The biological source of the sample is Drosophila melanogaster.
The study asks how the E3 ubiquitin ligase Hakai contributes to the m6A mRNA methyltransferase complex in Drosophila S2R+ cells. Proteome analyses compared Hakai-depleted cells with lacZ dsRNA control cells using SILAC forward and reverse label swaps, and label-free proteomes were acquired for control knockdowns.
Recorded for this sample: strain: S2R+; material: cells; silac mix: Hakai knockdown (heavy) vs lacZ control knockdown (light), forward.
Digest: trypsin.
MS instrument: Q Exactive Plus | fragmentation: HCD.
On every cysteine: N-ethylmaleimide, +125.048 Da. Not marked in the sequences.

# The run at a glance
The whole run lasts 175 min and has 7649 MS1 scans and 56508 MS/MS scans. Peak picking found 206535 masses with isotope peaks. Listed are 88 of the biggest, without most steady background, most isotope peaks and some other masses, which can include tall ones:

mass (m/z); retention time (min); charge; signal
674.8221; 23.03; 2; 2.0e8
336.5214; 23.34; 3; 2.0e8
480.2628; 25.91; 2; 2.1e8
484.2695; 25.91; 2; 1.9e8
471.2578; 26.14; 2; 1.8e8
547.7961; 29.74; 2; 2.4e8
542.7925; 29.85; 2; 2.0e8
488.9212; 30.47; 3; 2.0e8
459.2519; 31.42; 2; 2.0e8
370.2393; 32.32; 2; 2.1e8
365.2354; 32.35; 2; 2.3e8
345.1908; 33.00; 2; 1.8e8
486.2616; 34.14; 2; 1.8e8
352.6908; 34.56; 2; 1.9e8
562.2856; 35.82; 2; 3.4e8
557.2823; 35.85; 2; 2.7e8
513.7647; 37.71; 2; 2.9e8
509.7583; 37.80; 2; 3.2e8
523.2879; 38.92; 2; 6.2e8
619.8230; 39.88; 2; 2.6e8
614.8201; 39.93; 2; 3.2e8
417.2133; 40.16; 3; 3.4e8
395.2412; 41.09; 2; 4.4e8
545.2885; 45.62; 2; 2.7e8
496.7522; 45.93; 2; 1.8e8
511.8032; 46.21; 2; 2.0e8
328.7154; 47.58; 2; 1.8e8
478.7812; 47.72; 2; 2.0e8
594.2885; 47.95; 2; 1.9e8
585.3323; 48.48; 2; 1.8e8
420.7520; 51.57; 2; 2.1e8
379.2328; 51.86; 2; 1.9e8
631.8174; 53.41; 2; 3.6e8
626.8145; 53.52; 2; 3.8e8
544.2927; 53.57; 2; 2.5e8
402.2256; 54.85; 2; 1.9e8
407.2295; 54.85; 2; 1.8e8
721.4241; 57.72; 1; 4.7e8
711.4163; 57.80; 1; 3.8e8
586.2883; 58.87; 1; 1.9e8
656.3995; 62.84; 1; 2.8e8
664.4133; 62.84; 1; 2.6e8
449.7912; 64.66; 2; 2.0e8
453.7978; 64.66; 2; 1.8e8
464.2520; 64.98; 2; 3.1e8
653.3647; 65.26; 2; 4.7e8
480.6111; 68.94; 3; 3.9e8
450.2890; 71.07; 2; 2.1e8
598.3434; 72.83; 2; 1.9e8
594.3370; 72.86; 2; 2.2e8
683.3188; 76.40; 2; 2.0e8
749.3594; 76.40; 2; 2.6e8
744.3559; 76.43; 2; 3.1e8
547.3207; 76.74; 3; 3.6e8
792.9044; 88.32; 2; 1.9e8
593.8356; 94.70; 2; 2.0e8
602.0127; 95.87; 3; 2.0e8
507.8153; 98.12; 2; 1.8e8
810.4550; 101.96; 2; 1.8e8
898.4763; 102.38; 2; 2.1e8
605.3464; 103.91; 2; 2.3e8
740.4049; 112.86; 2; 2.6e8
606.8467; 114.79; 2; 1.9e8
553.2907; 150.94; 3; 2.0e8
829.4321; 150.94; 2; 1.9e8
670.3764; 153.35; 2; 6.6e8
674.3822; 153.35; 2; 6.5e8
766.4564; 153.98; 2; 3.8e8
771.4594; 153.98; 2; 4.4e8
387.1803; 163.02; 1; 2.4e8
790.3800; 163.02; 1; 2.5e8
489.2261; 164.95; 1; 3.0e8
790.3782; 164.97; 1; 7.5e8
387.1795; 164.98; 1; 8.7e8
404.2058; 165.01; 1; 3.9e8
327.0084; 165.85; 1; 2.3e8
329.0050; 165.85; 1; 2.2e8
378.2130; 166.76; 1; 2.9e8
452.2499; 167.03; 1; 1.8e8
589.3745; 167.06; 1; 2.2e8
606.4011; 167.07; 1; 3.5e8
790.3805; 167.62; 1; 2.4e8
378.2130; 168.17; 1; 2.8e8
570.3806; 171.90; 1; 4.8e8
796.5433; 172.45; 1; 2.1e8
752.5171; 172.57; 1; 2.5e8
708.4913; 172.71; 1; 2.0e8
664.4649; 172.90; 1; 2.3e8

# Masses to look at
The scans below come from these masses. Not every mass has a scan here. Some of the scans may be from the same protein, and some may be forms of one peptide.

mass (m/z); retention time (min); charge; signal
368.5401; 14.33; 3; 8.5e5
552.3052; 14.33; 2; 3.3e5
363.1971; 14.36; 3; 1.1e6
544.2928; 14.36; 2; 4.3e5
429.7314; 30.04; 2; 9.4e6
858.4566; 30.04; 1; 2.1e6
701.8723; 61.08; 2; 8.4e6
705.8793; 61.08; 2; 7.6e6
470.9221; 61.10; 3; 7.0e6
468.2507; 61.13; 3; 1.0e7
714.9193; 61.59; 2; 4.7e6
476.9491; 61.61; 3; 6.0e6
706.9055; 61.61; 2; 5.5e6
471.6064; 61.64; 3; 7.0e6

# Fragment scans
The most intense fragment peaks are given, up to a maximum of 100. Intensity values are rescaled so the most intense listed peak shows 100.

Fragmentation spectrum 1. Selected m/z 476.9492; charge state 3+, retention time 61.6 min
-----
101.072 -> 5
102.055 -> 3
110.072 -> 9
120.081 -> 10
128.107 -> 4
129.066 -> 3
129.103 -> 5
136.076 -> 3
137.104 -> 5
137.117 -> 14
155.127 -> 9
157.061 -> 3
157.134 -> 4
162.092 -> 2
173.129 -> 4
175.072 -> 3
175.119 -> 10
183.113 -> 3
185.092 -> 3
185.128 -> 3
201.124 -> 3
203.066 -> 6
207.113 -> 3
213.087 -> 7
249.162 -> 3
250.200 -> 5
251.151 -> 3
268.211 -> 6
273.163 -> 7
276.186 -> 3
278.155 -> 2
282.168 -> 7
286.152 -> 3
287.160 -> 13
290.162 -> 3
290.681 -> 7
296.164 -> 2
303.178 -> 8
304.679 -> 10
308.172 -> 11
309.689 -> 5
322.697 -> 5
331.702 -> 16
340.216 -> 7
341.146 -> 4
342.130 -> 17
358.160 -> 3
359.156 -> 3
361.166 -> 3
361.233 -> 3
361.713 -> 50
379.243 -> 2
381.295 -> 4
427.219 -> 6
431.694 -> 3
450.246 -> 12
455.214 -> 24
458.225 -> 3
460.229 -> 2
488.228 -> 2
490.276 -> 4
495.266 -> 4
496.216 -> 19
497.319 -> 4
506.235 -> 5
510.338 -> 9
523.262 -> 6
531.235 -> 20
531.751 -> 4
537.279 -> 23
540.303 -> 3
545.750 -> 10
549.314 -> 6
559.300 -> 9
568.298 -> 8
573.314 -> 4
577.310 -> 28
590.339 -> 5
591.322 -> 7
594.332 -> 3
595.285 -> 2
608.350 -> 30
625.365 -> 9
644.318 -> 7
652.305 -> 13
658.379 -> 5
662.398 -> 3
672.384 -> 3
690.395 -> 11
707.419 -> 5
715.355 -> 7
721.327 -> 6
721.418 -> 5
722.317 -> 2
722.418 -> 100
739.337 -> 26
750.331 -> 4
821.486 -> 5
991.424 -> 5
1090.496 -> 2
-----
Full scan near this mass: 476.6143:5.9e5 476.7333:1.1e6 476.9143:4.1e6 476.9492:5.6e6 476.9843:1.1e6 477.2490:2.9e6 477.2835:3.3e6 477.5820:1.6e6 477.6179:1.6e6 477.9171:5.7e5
Top hit: IK(+8.01)ETQVPDEIIK(+8.01) (99%)
Source protein: Nuclear pore complex protein Nup58 (Nup58, Q9VDV3)
Annotated peaks:
  155.127 y1
  268.211 y2
  381.295 y3
  510.338 y4
  625.365 y5
  722.418 y6
  361.713 y6^2
  821.486 y7
  658.379 y11^2
  250.200 b2
  379.243 b3
  608.350 b5
  304.679 b5^2
  707.419 b6
  137.117 y1-18
  361.233 b3-18
  590.339 b5-18
  591.322 b5-17
  296.164 b5-17^2
  690.395 b6-17
  341.146 int. ETQ-18
  342.130 int. PDE
  358.160 int. DEI
  359.156 int. ETQ
  455.214 int. PDEI
  458.225 int. ETQV
  495.266 int. K(+8.01)ETQ
  568.298 int. PDEII
  101.072 Q immonium
  102.055 E immonium

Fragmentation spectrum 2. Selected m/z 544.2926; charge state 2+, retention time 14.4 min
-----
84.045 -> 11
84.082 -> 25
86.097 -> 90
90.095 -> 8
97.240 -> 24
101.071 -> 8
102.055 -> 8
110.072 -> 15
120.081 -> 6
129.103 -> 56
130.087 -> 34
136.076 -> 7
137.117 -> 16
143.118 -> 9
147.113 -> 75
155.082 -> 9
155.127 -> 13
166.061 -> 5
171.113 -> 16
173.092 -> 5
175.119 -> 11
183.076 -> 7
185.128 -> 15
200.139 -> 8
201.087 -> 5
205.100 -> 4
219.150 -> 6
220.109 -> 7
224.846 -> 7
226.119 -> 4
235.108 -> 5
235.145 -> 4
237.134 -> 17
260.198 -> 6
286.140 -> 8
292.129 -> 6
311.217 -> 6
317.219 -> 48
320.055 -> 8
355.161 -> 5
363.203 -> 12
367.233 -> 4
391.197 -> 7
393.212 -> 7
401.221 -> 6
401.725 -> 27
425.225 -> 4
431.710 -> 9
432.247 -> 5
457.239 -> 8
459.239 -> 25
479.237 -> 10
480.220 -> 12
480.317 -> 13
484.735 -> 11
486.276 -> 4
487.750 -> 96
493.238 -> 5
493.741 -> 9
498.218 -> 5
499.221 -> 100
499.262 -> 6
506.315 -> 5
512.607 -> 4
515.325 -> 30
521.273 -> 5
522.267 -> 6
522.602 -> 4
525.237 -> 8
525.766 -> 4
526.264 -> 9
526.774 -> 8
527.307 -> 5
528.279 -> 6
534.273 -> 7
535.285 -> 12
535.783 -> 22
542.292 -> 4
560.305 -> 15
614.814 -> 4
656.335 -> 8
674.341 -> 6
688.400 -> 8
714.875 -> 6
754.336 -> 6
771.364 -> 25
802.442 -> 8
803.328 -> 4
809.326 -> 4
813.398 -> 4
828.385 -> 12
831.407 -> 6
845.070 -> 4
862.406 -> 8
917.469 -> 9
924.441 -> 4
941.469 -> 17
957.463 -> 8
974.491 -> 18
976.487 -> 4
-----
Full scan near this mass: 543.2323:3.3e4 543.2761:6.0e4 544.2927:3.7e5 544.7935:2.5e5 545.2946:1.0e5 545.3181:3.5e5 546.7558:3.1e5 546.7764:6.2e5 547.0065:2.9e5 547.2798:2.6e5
Top hit: LGDNKQDGIK (99%)
Source protein: Nuclear pore complex protein Nup58 (Nup58, Q9VDV3)
Annotated peaks:
  147.113 y1
  260.198 y2
  317.219 y3
  432.247 y4
  560.305 y5
  688.400 y6
  802.442 y7
  401.725 y7^2
  917.469 y8
  459.239 y8^2
  974.491 y9
  487.750 y9^2
  171.113 b2
  286.140 b3
  528.279 b5
  656.335 b6
  771.364 b7
  828.385 b8
  941.469 b9
  129.103 y1-18
  130.087 y1-17
  542.292 y5-18
  393.212 y7-17^2
  957.463 y9-17
  479.237 y9-17^2
  754.336 b7-17
  924.441 b9-17
  143.118 a2
  535.285 prec-18^2
  535.783 prec-17^2
  84.045 Q-17 immonium
  84.082 K-17 immonium
  86.097 L/I immonium
  101.071 Q immonium

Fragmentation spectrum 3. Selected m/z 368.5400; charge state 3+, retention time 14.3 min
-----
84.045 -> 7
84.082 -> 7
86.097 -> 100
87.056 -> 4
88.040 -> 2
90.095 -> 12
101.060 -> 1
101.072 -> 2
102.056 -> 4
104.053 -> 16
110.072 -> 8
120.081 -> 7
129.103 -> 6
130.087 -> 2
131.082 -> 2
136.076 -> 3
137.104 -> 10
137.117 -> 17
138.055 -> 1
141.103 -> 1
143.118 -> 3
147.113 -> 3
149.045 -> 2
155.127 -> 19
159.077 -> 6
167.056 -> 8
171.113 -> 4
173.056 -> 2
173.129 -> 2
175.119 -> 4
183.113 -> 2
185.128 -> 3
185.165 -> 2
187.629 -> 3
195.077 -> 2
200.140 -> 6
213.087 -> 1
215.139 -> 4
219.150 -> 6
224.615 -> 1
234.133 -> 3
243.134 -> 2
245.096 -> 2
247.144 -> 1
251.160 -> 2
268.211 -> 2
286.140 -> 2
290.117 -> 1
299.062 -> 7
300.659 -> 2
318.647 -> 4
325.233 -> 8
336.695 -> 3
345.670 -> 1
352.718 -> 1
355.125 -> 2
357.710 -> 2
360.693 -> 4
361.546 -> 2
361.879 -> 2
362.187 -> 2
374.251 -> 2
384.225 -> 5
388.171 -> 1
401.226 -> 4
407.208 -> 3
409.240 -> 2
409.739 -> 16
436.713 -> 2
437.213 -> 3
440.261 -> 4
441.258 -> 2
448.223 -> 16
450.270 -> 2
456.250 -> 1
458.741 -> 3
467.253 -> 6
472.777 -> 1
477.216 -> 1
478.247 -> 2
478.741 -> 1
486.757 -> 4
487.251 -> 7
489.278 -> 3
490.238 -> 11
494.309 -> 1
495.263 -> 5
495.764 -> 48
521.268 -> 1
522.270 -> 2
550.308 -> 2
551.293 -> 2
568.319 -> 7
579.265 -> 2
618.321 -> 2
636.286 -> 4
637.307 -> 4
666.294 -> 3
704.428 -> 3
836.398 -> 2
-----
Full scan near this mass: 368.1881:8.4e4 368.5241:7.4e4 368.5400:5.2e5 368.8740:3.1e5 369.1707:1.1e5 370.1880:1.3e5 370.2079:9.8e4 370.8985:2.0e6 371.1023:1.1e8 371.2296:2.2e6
Relative to scan 2, the neutral mass is about 16.03 Da heavier. Shared peaks include scan 2's b2 and b3. Shifted by that mass, divided by the ion's charge: scan 2's y6 to 704.428, y7^2 to 409.739, y8^2 to 467.253, y9^2 to 495.764.
Top hit: LGDNK(+8.01)QDGIK(+8.01) (99%)
Source protein: Nuclear pore complex protein Nup58 (Nup58, Q9VDV3)
Annotated peaks:
  155.127 y1
  268.211 y2
  325.233 y3
  440.261 y4
  568.319 y5
  704.428 y6
  352.718 y6^2
  409.739 y7^2
  467.253 y8^2
  495.764 y9^2
  171.113 b2
  286.140 b3
  836.398 b8
  137.117 y1-18
  550.308 y5-18
  551.293 y5-17
  401.226 y7-17^2
  458.741 y8-17^2
  486.757 y9-18^2
  487.251 y9-17^2
  143.118 a2
  173.056 int. GD
  251.160 int. NK(+8.01)
  84.045 Q-17 immonium
  86.097 L/I immonium
  87.056 N immonium
  88.040 D immonium
  101.072 Q immonium

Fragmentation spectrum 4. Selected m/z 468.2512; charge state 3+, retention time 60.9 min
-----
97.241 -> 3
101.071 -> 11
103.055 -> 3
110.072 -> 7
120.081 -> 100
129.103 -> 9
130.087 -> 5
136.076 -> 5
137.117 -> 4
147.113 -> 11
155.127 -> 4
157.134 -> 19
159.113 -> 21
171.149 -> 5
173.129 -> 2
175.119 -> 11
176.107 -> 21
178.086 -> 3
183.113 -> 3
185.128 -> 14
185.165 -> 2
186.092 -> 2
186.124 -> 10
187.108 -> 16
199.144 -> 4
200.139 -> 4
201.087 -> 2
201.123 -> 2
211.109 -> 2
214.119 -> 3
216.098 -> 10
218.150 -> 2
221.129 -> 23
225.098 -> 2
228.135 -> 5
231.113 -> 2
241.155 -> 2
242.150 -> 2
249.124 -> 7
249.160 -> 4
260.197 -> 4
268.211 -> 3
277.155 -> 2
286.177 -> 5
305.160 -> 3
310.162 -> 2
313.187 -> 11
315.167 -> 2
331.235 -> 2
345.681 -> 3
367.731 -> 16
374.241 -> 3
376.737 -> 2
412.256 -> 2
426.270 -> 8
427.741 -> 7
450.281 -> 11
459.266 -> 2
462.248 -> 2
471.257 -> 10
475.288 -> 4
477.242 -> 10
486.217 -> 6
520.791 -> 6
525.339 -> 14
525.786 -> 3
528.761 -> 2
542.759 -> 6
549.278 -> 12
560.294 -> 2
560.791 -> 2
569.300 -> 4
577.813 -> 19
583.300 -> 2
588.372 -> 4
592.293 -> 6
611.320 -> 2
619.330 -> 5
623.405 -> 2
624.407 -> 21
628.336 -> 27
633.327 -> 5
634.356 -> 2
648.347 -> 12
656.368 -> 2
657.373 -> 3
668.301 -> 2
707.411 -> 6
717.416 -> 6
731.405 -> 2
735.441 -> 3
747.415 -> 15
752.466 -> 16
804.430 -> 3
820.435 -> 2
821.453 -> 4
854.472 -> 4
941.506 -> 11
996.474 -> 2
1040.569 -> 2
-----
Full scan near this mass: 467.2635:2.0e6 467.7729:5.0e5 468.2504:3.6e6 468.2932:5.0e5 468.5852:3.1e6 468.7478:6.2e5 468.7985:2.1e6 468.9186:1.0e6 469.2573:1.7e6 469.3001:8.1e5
Top hit: FTNVSHEITNLK (99%)
Source protein: Nuclear pore complex protein Nup58 (Nup58, Q9VDV3)
Annotated peaks:
  147.113 y1
  260.197 y2
  374.241 y3
  475.288 y4
  588.372 y5
  717.416 y6
  854.472 y7
  427.741 y7^2
  941.506 y8
  471.257 y8^2
  1040.569 y9
  520.791 y9^2
  577.813 y10^2
  628.336 y11^2
  249.124 b2
  129.103 y1-18
  130.087 y1-17
  286.177 y5-17^2
  569.300 y10-17^2
  619.330 y11-18^2
  231.113 b2-18
  221.129 a2
  462.248 prec-18^3
  315.167 int. TNV
  110.072 H immonium
  120.081 F immonium

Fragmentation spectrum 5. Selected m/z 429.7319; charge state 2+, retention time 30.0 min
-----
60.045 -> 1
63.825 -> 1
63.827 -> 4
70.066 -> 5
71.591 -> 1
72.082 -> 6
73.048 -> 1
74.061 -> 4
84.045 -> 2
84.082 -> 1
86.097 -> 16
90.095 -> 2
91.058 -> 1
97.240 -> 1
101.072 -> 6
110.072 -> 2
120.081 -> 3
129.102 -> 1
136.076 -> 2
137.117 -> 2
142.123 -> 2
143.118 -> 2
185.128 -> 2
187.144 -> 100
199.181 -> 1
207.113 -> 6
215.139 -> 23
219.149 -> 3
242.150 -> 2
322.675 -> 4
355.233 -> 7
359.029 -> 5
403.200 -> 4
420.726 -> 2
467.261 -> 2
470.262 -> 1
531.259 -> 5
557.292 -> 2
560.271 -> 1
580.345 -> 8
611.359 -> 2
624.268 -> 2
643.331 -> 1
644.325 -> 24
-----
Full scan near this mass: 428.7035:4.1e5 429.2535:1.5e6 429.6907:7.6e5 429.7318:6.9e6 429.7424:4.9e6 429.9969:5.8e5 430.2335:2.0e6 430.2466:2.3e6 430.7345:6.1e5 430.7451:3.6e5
Top hit: TISSDIGR(+10.01) (99%)
Source protein: Nuclear pore complex protein Nup58 (Nup58, Q9VDV3)
Annotated peaks:
  185.128 y1
  242.150 y2
  355.233 y3
  470.262 y4
  557.292 y5
  644.325 y6
  215.139 b2
  74.061 a1
  187.144 a2
  420.726 prec-18^2
  60.045 S immonium
  86.097 L/I immonium

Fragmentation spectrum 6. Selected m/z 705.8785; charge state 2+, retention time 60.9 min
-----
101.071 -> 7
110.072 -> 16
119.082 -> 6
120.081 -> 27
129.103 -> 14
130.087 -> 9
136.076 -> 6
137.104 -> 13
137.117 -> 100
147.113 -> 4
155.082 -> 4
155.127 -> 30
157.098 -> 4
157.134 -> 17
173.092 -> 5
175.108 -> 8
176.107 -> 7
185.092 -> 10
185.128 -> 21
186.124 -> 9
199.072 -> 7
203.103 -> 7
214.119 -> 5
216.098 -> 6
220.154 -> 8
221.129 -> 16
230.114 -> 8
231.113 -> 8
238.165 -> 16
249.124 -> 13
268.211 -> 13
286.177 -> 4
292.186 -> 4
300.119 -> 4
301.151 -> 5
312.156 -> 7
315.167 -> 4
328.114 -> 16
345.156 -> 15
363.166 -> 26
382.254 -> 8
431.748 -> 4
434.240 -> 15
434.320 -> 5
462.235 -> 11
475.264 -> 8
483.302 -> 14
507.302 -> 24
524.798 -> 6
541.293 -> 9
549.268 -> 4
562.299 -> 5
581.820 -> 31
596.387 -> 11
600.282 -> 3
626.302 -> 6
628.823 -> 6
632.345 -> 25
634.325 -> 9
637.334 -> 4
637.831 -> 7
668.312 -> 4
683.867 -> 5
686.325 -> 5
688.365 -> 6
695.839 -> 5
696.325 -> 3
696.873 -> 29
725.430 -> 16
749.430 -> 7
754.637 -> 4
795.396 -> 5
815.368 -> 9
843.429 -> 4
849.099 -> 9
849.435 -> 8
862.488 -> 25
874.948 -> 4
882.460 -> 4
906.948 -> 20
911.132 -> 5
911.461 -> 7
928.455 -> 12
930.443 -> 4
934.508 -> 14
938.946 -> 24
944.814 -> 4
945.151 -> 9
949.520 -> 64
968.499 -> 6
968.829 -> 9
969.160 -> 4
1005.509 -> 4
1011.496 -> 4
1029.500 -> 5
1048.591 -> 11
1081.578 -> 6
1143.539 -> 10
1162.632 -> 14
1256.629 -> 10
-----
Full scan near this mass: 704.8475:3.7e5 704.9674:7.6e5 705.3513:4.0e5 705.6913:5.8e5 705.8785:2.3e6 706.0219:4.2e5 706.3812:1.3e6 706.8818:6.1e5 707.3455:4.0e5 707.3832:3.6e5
Against scan 4, this peptide measures about 8.01 Da heavier. The peaks in common include that scan's b2. Moved by the same mass: scan 4's y1 to 155.127, y2 to 268.211, y3 to 382.254, y4 to 483.302, y5 to 596.387.
Top hit: FTNVSHEITNLK(+8.01) (99%)
Source protein: Nuclear pore complex protein Nup58 (Nup58, Q9VDV3)
Annotated peaks:
  155.127 y1
  268.211 y2
  382.254 y3
  483.302 y4
  596.387 y5
  725.430 y6
  862.488 y7
  431.748 y7^2
  949.520 y8
  475.264 y8^2
  1048.591 y9
  524.798 y9^2
  1162.632 y10
  581.820 y10^2
  632.345 y11^2
  249.124 b2
  363.166 b3
  462.235 b4
  549.268 b5
  686.325 b6
  815.368 b7
  928.455 b8
  1029.500 b9
  1143.539 b10
  1256.629 b11
  628.823 b11^2
  137.117 y1-18
  231.113 b2-18
  345.156 b3-18
  668.312 b6-18
  1011.496 b9-18
  221.129 a2
  434.240 a4
  696.873 prec-18^2
  186.124 int. NV-28
  214.119 int. NV
  216.098 int. TN
  301.151 int. NVS
  315.167 int. TNV
  110.072 H immonium
  120.081 F immonium

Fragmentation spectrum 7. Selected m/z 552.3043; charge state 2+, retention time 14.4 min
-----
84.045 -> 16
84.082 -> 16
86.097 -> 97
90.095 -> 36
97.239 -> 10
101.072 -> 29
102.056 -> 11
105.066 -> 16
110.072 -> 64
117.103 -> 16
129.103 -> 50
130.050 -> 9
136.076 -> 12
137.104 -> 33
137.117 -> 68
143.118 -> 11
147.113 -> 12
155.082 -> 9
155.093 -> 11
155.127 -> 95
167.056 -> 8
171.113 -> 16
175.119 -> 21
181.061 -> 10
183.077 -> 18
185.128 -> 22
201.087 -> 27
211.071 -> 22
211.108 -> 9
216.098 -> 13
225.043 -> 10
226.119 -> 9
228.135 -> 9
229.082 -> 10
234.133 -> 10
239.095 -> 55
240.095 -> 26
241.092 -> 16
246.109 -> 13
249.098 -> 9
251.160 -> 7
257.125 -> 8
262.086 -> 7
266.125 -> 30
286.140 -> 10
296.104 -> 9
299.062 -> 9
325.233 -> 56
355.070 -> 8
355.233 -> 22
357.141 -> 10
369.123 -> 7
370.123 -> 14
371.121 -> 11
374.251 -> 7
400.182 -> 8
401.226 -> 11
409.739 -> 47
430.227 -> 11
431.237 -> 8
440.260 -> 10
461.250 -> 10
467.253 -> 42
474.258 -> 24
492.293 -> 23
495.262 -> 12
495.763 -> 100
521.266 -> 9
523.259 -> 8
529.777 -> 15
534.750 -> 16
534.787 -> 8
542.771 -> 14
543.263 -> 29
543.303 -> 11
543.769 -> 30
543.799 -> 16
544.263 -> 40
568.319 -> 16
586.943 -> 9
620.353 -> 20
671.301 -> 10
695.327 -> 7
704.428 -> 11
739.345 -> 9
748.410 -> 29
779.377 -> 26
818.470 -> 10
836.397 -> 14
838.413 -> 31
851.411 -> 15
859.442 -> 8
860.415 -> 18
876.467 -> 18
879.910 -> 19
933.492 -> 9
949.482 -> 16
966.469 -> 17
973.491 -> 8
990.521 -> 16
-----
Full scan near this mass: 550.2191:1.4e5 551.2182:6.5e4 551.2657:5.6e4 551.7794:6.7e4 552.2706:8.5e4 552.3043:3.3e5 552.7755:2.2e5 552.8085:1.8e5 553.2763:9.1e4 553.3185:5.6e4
The same neutral mass as scan 3, in a different charge state and at about the same time. Recurring here: that scan's y1, y3, y4, y5, y6, y7^2, y8^2 and y9^2.
Top hit: LGDNK(+8.01)QDGIK(+8.01) (99%)
Source protein: Nuclear pore complex protein Nup58 (Nup58, Q9VDV3)
Annotated peaks:
  155.127 y1
  325.233 y3
  440.260 y4
  568.319 y5
  704.428 y6
  818.470 y7
  409.739 y7^2
  933.492 y8
  467.253 y8^2
  990.521 y9
  495.763 y9^2
  171.113 b2
  286.140 b3
  400.182 b4
  779.377 b7
  836.397 b8
  949.482 b9
  137.117 y1-18
  401.226 y7-17^2
  973.491 y9-17
  143.118 a2
  543.303 prec-18^2
  84.045 Q-17 immonium
  86.097 L/I immonium
  101.072 Q immonium

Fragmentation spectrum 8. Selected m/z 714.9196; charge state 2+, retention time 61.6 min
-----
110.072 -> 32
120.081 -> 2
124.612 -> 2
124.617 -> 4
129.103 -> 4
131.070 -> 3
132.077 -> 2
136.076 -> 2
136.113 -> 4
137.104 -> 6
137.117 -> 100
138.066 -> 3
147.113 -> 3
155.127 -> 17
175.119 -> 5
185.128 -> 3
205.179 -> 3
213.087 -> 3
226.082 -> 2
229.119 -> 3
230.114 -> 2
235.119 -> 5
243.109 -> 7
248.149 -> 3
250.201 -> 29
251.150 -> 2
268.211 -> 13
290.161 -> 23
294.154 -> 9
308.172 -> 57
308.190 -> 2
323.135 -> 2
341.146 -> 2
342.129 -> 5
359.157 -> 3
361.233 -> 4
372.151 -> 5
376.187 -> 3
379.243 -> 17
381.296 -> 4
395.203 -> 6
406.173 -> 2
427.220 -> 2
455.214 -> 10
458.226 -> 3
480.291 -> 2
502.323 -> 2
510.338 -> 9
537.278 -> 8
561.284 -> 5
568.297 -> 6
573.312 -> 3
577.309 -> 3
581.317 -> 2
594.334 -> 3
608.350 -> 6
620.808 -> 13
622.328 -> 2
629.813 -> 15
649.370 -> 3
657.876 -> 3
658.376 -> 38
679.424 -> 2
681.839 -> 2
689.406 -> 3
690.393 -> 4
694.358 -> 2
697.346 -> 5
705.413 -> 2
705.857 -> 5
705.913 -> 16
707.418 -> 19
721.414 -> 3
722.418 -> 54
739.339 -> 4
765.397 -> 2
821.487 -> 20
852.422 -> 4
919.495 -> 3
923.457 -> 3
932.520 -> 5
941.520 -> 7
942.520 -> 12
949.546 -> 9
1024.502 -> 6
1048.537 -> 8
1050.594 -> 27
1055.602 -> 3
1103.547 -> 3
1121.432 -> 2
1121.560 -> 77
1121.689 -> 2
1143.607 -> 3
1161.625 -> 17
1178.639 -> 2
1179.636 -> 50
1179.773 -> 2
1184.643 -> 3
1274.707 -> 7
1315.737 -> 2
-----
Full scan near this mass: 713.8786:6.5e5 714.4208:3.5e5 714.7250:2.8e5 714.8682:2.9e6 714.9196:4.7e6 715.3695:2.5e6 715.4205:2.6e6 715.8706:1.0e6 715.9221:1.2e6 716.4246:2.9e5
Same neutral mass as scan 1, at another charge and at about the same time. Recurring here: scan 1's b6, y1, y2, y3, y4, y6, y7 and y11^2.
Top hit: IK(+8.01)ETQVPDEIIK(+8.01) (99%)
Source protein: Nuclear pore complex protein Nup58 (Nup58, Q9VDV3)
Annotated peaks:
  155.127 y1
  268.211 y2
  381.296 y3
  510.338 y4
  722.418 y6
  821.487 y7
  949.546 y8
  1050.594 y9
  1179.636 y10
  1315.737 y11
  658.376 y11^2
  250.201 b2
  379.243 b3
  480.291 b4
  608.350 b5
  707.418 b6
  919.495 b8
  1048.537 b9
  1161.625 b10
  581.317 b10^2
  1274.707 b11
  137.117 y1-18
  932.520 y8-17
  649.370 y11-18^2
  361.233 b3-18
  689.406 b6-18
  690.393 b6-17
  1143.607 b10-18
  679.424 a6
  705.913 prec-18^2
  213.087 int. PD
  230.114 int. TQ
  341.146 int. ETQ-18
  342.129 int. PDE
  359.157 int. ETQ
  455.214 int. PDEI
  458.226 int. ETQV
  568.297 int. PDEII

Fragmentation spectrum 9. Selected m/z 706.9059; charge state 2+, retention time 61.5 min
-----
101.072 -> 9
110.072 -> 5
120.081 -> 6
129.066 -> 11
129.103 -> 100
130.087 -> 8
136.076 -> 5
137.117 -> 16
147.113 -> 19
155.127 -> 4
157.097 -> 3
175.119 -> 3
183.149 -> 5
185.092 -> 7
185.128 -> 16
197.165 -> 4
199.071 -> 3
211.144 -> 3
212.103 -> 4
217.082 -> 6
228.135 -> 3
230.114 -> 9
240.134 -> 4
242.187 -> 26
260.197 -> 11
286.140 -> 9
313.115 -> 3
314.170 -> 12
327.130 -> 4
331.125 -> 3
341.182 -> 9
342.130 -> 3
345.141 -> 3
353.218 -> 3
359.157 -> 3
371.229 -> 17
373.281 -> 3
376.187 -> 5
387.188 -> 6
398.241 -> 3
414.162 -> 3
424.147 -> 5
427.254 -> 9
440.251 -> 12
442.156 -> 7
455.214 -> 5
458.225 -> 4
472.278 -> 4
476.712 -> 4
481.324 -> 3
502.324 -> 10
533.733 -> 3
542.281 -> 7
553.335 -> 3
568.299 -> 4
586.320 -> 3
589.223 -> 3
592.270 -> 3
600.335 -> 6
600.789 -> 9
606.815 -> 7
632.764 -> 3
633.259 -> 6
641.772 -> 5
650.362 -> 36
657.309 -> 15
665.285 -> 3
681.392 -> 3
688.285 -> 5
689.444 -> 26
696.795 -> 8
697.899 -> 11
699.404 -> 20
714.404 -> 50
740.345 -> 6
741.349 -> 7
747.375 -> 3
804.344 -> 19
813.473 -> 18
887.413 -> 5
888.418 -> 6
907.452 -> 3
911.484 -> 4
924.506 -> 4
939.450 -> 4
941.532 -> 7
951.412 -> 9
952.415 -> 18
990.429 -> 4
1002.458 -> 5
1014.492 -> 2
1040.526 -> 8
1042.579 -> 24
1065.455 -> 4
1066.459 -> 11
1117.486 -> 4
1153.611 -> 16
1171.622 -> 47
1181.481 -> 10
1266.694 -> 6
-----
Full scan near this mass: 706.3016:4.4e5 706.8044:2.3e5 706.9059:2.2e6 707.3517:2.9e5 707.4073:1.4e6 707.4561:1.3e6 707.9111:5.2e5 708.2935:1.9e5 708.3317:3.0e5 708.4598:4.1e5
Top hit: IKETQVPDEIIK (99%)
Source protein: Nuclear pore complex protein Nup58 (Nup58, Q9VDV3)
Annotated peaks:
  147.113 y1
  260.197 y2
  373.281 y3
  502.324 y4
  714.404 y6
  813.473 y7
  941.532 y8
  1042.579 y9
  1171.622 y10
  586.320 y10^2
  650.362 y11^2
  242.187 b2
  371.229 b3
  472.278 b4
  600.335 b5
  699.404 b6
  911.484 b8
  1040.526 b9
  1153.611 b10
  1266.694 b11
  129.103 y1-18
  130.087 y1-17
  924.506 y8-17
  353.218 b3-18
  681.392 b6-18
  568.299 b10-18^2
  697.899 prec-18^2
  342.130 int. PDE
  359.157 int. ETQ
  455.214 int. PDEI
  458.225 int. ETQV
  101.072 Q immonium

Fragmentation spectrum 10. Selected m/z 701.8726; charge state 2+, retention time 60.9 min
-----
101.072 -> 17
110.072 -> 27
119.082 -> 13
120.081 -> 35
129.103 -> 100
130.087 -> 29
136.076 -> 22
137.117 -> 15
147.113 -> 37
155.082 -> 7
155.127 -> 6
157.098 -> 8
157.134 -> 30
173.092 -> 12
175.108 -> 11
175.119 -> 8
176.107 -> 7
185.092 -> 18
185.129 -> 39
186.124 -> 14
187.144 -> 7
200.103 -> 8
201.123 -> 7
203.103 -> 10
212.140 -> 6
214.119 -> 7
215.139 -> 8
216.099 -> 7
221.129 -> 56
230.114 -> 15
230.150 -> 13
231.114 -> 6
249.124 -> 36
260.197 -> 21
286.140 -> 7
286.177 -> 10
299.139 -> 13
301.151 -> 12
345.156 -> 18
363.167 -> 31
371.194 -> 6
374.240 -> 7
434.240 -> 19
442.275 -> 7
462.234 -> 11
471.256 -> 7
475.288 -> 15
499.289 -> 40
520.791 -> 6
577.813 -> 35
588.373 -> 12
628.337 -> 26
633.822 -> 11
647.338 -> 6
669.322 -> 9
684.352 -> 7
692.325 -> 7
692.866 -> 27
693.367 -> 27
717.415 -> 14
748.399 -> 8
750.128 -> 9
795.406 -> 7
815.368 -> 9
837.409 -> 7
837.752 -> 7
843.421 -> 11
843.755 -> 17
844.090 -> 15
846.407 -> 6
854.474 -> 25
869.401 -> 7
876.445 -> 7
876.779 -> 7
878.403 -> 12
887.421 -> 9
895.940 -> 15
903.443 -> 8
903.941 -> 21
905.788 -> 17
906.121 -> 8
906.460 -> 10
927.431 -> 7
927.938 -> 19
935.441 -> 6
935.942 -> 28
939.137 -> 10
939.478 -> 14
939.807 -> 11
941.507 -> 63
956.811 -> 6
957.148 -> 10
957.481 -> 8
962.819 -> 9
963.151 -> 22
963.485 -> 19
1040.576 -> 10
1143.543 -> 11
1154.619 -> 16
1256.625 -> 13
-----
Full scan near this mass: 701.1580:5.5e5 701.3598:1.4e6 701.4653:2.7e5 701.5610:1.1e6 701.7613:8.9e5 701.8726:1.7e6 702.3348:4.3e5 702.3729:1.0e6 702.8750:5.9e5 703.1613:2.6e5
The same neutral mass as scan 4, at another charge and at about the same time. The peaks in common include scan 4's y6, y7, y8, y8^2, y9, y9^2, y10^2 and y11^2.
Top hit: FTNVSHEITNLK (99%)
Source protein: Nuclear pore complex protein Nup58 (Nup58, Q9VDV3)
Annotated peaks:
  147.113 y1
  260.197 y2
  374.240 y3
  475.288 y4
  588.373 y5
  717.415 y6
  854.474 y7
  941.507 y8
  471.256 y8^2
  1040.576 y9
  520.791 y9^2
  1154.619 y10
  577.813 y10^2
  628.337 y11^2
  249.124 b2
  363.167 b3
  462.234 b4
  815.368 b7
  1143.543 b10
  1256.625 b11
  129.103 y1-18
  130.087 y1-17
  231.114 b2-18
  345.156 b3-18
  221.129 a2
  434.240 a4
  692.866 prec-18^2
  301.151 int. NVS
  110.072 H immonium
  120.081 F immonium
  693.367 prec-18^2 M+1

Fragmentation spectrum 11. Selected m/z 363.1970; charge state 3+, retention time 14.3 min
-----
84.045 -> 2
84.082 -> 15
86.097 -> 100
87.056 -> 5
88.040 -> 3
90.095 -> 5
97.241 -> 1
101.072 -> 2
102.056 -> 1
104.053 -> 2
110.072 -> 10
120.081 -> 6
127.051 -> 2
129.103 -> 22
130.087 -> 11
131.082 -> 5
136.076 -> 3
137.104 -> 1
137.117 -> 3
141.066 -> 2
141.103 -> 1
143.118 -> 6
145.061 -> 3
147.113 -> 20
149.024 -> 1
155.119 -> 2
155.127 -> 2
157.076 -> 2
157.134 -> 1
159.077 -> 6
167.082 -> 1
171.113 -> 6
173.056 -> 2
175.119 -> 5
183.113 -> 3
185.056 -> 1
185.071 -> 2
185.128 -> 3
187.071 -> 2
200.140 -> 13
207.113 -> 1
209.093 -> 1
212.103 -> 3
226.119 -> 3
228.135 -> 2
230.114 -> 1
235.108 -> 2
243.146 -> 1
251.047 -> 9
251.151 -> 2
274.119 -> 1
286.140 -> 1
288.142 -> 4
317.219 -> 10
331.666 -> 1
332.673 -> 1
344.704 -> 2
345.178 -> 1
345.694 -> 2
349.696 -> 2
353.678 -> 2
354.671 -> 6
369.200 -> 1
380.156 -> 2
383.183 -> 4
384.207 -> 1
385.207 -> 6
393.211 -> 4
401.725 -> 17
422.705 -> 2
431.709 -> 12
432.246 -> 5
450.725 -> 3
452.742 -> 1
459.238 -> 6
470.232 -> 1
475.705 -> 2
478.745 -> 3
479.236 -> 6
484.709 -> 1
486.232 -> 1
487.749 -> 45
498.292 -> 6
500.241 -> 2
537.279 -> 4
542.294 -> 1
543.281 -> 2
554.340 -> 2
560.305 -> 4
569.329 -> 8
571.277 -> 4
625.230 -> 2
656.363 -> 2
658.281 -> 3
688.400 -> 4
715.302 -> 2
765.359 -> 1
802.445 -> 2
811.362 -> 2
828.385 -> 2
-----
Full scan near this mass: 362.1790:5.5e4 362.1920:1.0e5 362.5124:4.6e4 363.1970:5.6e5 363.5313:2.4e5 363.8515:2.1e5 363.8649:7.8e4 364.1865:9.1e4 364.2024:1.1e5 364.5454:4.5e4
Same neutral mass as scan 2, at another charge and at about the same time. The peaks in common include that scan's y3, y4, y5, y6, y7, y7^2, y8^2 and y9^2.
Top hit: LGDNKQDGIK (99%)
Source protein: Nuclear pore complex protein Nup58 (Nup58, Q9VDV3)
Annotated peaks:
  147.113 y1
  317.219 y3
  432.246 y4
  560.305 y5
  688.400 y6
  344.704 y6^2
  802.445 y7
  401.725 y7^2
  459.238 y8^2
  487.749 y9^2
  171.113 b2
  286.140 b3
  828.385 b8
  129.103 y1-18
  130.087 y1-17
  542.294 y5-18
  543.281 y5-17
  393.211 y7-17^2
  450.725 y8-17^2
  478.745 y9-18^2
  479.236 y9-17^2
  811.362 b8-17
  143.118 a2
  145.061 int. GD-28
  173.056 int. GD
  243.146 int. NK
  486.232 int. DNKQ
  84.045 Q-17 immonium
  84.082 K-17 immonium
  86.097 L/I immonium
  87.056 N immonium
  88.040 D immonium
  101.072 Q immonium

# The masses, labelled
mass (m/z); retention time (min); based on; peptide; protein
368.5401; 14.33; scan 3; LGDNK(+8.01)QDGIK(+8.01); Nup58
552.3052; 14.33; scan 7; LGDNK(+8.01)QDGIK(+8.01); Nup58
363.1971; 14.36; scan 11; LGDNKQDGIK; Nup58
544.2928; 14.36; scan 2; LGDNKQDGIK; Nup58
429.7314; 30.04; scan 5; TISSDIGR(+10.01); Nup58
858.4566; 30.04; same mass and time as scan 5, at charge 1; TISSDIGR(+10.01); Nup58
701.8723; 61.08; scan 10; FTNVSHEITNLK; Nup58
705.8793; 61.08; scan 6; FTNVSHEITNLK(+8.01); Nup58
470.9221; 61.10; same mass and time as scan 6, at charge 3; FTNVSHEITNLK(+8.01); Nup58
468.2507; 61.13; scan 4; FTNVSHEITNLK; Nup58
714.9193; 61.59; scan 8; IK(+8.01)ETQVPDEIIK(+8.01); Nup58
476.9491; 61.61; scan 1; IK(+8.01)ETQVPDEIIK(+8.01); Nup58
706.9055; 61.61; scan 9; IKETQVPDEIIK; Nup58
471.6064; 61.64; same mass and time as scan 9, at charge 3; IKETQVPDEIIK; Nup58

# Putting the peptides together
- Scans 1, 2, 3, 4, 5, 6, 7, 8, 9, 10 and 11: 4 peptides of Nuclear pore complex protein Nup58 (Nup58, Q9VDV3). These scans cover residues 299-320, 334-341 and 347-358 of its 546 residues.